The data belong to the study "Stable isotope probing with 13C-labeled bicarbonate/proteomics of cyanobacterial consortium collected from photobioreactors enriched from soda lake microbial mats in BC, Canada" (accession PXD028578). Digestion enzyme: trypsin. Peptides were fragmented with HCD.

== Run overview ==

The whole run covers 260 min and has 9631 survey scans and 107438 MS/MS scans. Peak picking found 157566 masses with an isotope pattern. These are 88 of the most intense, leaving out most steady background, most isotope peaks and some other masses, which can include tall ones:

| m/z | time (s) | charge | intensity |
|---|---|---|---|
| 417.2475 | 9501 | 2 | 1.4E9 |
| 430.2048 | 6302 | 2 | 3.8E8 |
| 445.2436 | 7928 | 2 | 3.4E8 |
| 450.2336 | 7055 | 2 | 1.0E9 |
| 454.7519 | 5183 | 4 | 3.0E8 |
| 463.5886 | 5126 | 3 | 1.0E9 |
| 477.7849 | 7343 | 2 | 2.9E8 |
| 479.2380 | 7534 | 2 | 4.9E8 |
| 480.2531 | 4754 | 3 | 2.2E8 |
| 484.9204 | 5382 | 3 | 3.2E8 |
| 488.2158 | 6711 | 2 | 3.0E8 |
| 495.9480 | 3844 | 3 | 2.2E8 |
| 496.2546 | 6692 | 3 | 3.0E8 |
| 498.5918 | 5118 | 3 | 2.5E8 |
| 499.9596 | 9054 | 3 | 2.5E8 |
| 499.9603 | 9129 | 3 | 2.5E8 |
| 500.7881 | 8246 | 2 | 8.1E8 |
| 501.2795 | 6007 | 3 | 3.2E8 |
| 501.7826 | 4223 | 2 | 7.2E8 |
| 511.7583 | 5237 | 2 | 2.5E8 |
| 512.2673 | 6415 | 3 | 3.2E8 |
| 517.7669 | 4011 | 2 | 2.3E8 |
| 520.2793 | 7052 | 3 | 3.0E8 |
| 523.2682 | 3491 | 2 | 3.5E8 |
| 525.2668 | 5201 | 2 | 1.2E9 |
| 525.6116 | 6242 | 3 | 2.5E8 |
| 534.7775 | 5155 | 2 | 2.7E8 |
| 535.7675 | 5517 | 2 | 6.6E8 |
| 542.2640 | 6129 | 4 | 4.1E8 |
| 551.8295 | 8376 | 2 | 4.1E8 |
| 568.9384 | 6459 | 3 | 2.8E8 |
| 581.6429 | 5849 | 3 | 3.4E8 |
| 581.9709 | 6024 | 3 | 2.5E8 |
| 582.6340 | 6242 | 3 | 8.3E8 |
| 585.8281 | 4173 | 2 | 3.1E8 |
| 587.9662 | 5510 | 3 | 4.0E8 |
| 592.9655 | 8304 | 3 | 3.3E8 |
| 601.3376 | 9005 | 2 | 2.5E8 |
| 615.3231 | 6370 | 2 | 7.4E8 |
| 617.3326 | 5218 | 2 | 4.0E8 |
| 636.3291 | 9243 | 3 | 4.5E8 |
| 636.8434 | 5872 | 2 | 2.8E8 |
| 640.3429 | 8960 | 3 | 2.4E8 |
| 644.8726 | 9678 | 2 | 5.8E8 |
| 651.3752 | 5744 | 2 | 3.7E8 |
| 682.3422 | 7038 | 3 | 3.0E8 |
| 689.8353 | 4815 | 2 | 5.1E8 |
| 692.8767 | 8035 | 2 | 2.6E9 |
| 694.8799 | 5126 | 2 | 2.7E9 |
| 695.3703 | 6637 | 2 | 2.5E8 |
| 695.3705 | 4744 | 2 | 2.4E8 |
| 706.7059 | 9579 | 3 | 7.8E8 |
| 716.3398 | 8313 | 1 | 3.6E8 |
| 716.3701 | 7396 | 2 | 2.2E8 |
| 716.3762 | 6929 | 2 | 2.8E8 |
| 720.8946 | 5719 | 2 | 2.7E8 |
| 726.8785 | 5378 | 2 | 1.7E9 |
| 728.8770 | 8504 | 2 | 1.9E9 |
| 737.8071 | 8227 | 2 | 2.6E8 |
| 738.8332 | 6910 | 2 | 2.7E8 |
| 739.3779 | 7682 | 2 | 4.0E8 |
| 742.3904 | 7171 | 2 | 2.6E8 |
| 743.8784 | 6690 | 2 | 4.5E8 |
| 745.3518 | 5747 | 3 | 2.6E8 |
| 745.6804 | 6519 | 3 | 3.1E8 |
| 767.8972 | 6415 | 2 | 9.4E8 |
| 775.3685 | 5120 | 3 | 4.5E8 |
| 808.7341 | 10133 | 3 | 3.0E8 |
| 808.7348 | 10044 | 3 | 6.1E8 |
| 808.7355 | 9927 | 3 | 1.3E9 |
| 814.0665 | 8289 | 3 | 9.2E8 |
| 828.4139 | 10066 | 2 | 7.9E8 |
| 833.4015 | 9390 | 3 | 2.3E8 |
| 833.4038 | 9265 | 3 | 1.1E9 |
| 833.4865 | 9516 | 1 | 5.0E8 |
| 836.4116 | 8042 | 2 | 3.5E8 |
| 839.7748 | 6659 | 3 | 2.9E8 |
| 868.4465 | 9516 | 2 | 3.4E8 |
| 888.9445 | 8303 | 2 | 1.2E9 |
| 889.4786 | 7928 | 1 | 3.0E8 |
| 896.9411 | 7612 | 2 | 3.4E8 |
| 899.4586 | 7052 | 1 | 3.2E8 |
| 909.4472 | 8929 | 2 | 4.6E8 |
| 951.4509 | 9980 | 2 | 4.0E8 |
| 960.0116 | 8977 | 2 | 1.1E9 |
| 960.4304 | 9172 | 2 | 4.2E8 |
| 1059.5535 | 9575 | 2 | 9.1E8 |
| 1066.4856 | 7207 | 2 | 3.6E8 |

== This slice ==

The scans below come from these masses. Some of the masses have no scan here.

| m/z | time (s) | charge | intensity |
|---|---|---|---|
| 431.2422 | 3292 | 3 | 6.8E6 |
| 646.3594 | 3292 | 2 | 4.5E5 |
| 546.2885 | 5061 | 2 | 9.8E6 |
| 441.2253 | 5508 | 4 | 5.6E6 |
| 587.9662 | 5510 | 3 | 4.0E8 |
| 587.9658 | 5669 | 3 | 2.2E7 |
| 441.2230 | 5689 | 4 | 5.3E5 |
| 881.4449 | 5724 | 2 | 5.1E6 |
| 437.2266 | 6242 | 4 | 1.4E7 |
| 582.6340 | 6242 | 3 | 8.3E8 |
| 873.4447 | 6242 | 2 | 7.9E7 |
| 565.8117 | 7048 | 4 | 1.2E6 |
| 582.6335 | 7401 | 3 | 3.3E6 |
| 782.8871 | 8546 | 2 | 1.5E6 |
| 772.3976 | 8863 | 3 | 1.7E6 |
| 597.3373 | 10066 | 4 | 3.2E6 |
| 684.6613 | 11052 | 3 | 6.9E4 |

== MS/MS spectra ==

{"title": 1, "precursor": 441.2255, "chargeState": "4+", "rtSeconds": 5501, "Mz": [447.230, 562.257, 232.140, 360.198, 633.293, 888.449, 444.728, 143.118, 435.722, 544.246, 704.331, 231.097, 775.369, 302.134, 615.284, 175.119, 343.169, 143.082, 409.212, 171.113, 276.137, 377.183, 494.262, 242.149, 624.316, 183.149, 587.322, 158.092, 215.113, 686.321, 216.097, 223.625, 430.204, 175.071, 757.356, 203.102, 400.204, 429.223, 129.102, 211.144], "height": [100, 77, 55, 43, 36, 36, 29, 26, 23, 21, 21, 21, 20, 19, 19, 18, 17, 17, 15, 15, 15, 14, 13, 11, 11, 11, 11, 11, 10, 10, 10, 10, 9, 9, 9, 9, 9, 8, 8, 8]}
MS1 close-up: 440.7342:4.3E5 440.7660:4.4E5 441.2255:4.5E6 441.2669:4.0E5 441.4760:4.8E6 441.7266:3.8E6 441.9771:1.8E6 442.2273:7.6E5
Best match: M[Oxidation]KTPLTEAVAAADSQGR [very high]
Ion assignments: y1 = 175.12, y2 = 232.14, y3 = 360.20, y4 = 447.23, y5 = 562.26, y6 = 633.29, y7 = 704.33, y8 = 775.37, b2 = 276.14, b3 = 377.18, b5 = 587.32, b7(2+) = 409.21, b8 = 888.45, b8(2+) = 444.73, b9(2+) = 494.26, y1-17 = 158.09, y2-17 = 215.11, y3-17 = 343.17, y4-18 = 429.22, y4-17 = 430.20, y5-18 = 544.25, y6-18 = 615.28, y7-18 = 686.32, y8-18 = 757.36, b7-18(2+) = 400.20, b8-18(2+) = 435.72, internal-AA = 143.08, internal-AV-28 = 143.12, internal-AV = 171.11, internal-PL-28 = 183.15, internal-TE-28 = 203.10, internal-PL = 211.14, internal-SQ = 216.10, internal-TE = 231.10, internal-AVA = 242.15, internal-TEA = 302.13

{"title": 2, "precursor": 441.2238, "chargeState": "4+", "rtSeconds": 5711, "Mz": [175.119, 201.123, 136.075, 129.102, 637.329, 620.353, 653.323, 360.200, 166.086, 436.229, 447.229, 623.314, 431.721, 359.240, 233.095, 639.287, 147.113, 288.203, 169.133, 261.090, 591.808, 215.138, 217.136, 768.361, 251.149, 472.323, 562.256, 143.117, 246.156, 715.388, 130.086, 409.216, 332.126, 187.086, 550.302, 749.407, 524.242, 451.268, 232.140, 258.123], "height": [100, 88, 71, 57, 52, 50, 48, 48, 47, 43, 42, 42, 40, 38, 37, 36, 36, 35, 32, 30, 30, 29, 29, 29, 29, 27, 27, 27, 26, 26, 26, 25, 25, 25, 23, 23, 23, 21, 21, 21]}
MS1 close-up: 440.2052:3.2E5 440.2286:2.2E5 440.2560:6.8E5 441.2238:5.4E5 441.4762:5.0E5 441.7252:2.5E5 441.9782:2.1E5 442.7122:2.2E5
Same precursor as scan 1, but 3 min later. Recurring here: that scan's y1, y2, y3, y4 and y5.
Best match: M[Oxidation]KTPLTEAVAAADSQGR [high]
Ion assignments: y1 = 175.12, y2 = 232.14, y3 = 360.20, y4 = 447.23, y5 = 562.26, b2-18 = 258.12, b12-18(2+) = 591.81

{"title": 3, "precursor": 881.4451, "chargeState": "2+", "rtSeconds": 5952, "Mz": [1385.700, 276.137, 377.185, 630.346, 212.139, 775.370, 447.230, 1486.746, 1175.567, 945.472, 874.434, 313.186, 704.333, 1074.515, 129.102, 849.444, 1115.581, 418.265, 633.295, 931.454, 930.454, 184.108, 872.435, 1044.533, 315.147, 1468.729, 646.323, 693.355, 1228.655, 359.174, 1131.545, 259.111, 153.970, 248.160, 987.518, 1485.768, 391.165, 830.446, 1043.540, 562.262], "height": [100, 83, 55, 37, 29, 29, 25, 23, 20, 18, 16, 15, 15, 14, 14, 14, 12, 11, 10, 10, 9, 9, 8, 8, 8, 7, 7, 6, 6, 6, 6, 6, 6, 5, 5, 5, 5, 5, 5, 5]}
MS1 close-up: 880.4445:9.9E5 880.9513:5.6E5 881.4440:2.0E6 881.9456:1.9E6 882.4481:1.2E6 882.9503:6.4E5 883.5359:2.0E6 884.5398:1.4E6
Same neutral mass as scan 1, at another charge, but 8 min later. The peaks in common include that scan's b2, b3, y4, y5, y6, y7 and y8.
Best match: M[Oxidation]KTPLTEAVAAADSQGR [very high]
Ion assignments: y4 = 447.23, y5 = 562.26, y6 = 633.30, y7 = 704.33, y8 = 775.37, y9 = 874.43, y10 = 945.47, y11 = 1074.52, y12 = 1175.57, y14 = 1385.70, y14(2+) = 693.36, y15 = 1486.75, b2 = 276.14, b3 = 377.19, b9 = 987.52, y15-18 = 1468.73, b2-64 = 212.14, b2-17 = 259.11, b3-64 = 313.19, b3-18 = 359.17, parent-64(2+) = 849.44, parent-18(2+) = 872.44

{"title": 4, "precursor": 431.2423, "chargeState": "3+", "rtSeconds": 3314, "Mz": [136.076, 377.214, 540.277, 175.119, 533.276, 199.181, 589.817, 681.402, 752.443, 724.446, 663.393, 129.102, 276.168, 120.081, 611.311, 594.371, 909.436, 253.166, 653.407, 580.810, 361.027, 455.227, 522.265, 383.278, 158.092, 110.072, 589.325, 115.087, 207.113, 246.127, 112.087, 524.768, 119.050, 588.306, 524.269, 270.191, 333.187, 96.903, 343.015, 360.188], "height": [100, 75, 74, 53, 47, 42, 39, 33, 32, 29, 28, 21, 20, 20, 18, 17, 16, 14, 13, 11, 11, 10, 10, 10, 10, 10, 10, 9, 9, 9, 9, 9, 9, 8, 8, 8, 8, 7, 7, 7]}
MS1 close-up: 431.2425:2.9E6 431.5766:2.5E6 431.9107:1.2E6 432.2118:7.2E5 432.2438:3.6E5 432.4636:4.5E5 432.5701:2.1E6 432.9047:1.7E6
Best match: LIRPGGSAYTTR [very high]
Ion assignments: y1 = 175.12, y2 = 276.17, y3 = 377.21, y4 = 540.28, y5 = 611.31, y9 = 909.44, y9(2+) = 455.23, y10(2+) = 533.28, y11(2+) = 589.82, b3 = 383.28, b6 = 594.37, b7 = 681.40, b8 = 752.44, y1-17 = 158.09, y3-17 = 360.19, y4-18 = 522.27, y10-18(2+) = 524.27, y10-17(2+) = 524.77, y11-18(2+) = 580.81, b7-18 = 663.39, a2 = 199.18, a7 = 653.41, a8 = 724.45, internal-IR = 270.19, immonium R-17 = 112.09, immonium Y = 136.08

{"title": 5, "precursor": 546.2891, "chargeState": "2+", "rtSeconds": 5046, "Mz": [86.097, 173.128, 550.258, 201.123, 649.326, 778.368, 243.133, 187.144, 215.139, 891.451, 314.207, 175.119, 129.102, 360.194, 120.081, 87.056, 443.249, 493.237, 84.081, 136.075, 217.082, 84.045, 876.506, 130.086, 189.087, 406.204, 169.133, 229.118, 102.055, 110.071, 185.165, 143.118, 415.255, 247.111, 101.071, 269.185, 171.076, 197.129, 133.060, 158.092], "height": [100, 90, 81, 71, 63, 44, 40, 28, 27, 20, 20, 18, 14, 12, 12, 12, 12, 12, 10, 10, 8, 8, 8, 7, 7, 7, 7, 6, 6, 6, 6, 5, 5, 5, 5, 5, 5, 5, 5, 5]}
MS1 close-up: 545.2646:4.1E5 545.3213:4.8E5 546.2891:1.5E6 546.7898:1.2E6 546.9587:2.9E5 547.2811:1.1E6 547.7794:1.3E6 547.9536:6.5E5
Best match: SLLEVGSSGSR [very high]
Ion assignments: y1 = 175.12, y4 = 406.20, y5 = 493.24, y6 = 550.26, y7 = 649.33, y8 = 778.37, y9 = 891.45, b2 = 201.12, b3 = 314.21, b4 = 443.25, y1-17 = 158.09, a2 = 173.13, a4 = 415.26, internal-LE-28 = 215.14, internal-EV = 229.12, internal-LE = 243.13, immonium E-18 = 84.05, immonium L/I = 86.10, immonium E = 102.06

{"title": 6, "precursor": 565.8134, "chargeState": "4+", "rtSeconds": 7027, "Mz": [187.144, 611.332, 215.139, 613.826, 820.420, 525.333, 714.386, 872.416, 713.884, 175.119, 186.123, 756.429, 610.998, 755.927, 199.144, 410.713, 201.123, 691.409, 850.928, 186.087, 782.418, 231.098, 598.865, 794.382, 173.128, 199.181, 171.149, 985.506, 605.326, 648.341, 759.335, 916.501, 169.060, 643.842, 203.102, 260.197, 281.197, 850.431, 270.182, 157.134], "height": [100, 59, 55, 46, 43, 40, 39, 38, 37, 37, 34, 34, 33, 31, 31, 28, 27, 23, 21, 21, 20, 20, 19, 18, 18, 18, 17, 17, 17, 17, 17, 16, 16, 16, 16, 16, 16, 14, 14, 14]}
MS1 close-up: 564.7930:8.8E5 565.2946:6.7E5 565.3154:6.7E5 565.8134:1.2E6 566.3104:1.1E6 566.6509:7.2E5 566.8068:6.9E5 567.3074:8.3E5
Best match: GKLEPGLHSIPEEIDREIAR isolated at M+1 [very low]
Ion assignments: y1 = 175.12, y12(2+) = 714.39, y16(2+) = 916.50, y16(3+) = 611.33, b2 = 186.12, y10-18(2+) = 605.33, b3-18 = 281.20

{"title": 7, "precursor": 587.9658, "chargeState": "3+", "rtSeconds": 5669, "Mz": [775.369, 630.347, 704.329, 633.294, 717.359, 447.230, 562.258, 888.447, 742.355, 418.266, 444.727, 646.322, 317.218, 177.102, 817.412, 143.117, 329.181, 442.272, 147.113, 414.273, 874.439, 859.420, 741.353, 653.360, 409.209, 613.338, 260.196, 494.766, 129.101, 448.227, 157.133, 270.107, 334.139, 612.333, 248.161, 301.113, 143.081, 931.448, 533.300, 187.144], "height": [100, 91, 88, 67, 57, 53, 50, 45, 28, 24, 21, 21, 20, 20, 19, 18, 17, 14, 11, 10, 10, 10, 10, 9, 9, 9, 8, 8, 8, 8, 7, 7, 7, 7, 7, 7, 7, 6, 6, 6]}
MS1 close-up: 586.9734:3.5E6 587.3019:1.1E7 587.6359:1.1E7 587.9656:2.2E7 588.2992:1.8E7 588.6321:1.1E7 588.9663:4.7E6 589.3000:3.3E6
Same neutral mass as scan 3, at another charge, but 5 min earlier. Recurring here: scan 3's y4, y5, y6, y7, y8 and y9.
Best match: M[Oxidation]KTPLTEAVAAADSQGR [high]
Ion assignments: y4 = 447.23, y5 = 562.26, y6 = 633.29, y7 = 704.33, y8 = 775.37, y9 = 874.44, b7 = 817.41, b7(2+) = 409.21, b8 = 888.45, b8(2+) = 444.73, internal-AA = 143.08

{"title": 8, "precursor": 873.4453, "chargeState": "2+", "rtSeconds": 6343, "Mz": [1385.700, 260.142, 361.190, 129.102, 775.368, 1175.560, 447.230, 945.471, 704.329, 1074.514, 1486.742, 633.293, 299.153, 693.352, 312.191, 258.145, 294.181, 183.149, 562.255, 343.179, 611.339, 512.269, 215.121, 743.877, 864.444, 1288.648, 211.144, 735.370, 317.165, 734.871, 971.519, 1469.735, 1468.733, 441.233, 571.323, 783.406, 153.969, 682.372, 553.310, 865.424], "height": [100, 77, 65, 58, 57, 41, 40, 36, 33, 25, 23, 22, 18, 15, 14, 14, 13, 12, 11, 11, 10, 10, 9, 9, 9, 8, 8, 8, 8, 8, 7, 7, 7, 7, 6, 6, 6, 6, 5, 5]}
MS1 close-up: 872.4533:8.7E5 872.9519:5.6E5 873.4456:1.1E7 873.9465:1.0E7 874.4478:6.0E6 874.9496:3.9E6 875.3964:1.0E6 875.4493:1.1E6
Compared with scan 1, this peptide measures about 16.00 Da lighter. Recurring here: that scan's y4, y5, y6, y7 and y8. Shifted by that mass: that scan's b2 to 260.14, b3 to 361.19, b5 to 571.32.
Best match: MKTPLTEAVAAADSQGR [very high]
Ion assignments: y4 = 447.23, y5 = 562.26, y6 = 633.29, y7 = 704.33, y8 = 775.37, y10 = 945.47, y11 = 1074.51, y12 = 1175.56, y13 = 1288.65, y14 = 1385.70, y14(2+) = 693.35, y15 = 1486.74, y15(2+) = 743.88, b2 = 260.14, b3 = 361.19, b5 = 571.32, b9 = 971.52, y15-18 = 1468.73, y15-18(2+) = 734.87, y15-17(2+) = 735.37, b3-18 = 343.18, b5-18 = 553.31, b7-18 = 783.41, parent-18(2+) = 864.44, internal-PL-28 = 183.15, internal-PL = 211.14, internal-TPL-18 = 294.18, internal-TPL = 312.19, internal-PLTE = 441.23, internal-PLTEA = 512.27, internal-PLTEAV = 611.34, y15-18 M+1 = 1469.74

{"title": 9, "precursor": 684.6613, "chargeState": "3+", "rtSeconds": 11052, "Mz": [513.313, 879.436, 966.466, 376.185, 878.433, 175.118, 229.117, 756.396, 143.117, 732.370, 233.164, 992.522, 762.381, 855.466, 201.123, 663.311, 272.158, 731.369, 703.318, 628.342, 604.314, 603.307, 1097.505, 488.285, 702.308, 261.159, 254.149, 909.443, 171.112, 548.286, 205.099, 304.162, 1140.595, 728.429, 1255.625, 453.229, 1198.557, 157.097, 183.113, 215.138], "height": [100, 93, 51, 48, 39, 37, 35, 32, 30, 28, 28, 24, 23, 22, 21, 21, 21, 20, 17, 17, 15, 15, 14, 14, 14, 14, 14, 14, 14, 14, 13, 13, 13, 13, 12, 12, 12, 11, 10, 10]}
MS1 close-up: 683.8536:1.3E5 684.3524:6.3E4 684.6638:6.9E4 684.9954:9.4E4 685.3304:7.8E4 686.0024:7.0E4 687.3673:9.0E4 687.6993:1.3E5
Best match: MNSC[Carbamidomethyl]IFMAEIVQDPQLR [high]
Ion assignments: y1 = 175.12, y4 = 513.31, y5 = 628.34, y6 = 756.40, y7 = 855.47
Probably co-isolated: LDFIFQDALER, charge 2, m/z 683.86; its peaks: b2 = 229.12, y2 = 304.16, b3 = 376.19, y4 = 488.29, y5 = 603.31, y6 = 731.37, y7 = 878.43

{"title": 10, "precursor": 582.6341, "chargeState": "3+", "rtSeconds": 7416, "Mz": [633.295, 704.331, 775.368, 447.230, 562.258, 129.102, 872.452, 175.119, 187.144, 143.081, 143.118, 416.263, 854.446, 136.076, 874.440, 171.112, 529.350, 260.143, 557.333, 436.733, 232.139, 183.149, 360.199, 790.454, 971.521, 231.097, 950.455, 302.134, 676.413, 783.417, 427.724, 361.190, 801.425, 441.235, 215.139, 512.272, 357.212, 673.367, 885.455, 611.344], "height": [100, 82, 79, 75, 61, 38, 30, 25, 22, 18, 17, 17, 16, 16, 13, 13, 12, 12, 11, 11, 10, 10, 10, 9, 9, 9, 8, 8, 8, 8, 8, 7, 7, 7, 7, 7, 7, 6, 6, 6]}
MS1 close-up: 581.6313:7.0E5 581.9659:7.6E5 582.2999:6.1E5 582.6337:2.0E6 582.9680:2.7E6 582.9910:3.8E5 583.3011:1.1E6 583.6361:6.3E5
Same neutral mass as scan 8, in a different charge state, but 18 min later. The peaks in common include that scan's b2, b3, b9, y4, y5, y6, y7 and y8.
Best match: MKTPLTEAVAAADSQGR [very high]
Ion assignments: y1 = 175.12, y2 = 232.14, y3 = 360.20, y4 = 447.23, y5 = 562.26, y6 = 633.30, y7 = 704.33, y8 = 775.37, y9 = 874.44, b2 = 260.14, b3 = 361.19, b8 = 872.45, b8(2+) = 436.73, b9 = 971.52, b8-18 = 854.45, b8-18(2+) = 427.72, internal-AA = 143.08, internal-AV-28 = 143.12, internal-AV = 171.11, internal-LT-28 = 187.14, internal-LT = 215.14, internal-TE = 231.10, internal-TEA = 302.13, internal-PLTE = 441.24, internal-PLTEA = 512.27

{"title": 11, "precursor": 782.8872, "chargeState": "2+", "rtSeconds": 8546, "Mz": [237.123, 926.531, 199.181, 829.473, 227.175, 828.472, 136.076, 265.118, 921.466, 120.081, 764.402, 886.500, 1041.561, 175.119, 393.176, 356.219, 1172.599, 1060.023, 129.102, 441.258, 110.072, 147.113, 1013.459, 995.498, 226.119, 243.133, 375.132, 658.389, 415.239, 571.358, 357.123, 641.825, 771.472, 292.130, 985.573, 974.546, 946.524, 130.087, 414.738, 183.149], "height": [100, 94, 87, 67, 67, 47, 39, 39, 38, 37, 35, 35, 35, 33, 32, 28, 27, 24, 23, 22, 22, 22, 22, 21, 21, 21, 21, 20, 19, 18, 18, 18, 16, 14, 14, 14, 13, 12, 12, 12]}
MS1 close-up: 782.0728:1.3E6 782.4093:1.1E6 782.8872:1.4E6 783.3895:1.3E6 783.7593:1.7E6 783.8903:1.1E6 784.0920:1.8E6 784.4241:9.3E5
Best match: TYQMDPANAIEAIK [high]
Ion assignments: y1 = 147.11, y8 = 829.47, y8(2+) = 415.24, y9 = 926.53, y10 = 1041.56, y11 = 1172.60, b2 = 265.12, b3 = 393.18, y1-18 = 129.10, y1-17 = 130.09, y12-18(2+) = 641.83, a2 = 237.12, internal-IE = 243.13, internal-YQ = 292.13, internal-QMD = 375.13, immonium Y = 136.08

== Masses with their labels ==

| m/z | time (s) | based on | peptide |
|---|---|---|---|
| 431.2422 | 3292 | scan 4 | LIRPGGSAYTTR |
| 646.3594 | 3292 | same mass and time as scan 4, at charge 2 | LIRPGGSAYTTR |
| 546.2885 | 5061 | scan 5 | SLLEVGSSGSR |
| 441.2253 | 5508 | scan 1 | M[Oxidation]KTPLTEAVAAADSQGR |
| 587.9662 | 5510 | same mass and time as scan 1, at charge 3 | M[Oxidation]KTPLTEAVAAADSQGR |
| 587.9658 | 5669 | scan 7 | M[Oxidation]KTPLTEAVAAADSQGR |
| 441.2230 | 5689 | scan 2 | M[Oxidation]KTPLTEAVAAADSQGR |
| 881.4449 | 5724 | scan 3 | M[Oxidation]KTPLTEAVAAADSQGR |
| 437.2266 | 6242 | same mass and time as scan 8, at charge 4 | MKTPLTEAVAAADSQGR |
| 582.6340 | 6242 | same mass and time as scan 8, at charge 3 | MKTPLTEAVAAADSQGR |
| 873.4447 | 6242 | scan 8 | MKTPLTEAVAAADSQGR |
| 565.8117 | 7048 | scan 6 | GKLEPGLHSIPEEIDREIAR isolated at M+1 (only a guess) |
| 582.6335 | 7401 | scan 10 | MKTPLTEAVAAADSQGR |
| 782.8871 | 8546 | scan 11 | TYQMDPANAIEAIK |
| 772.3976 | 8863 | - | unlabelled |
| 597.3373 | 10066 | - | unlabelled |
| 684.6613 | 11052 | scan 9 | MNSC[Carbamidomethyl]IFMAEIVQDPQLR |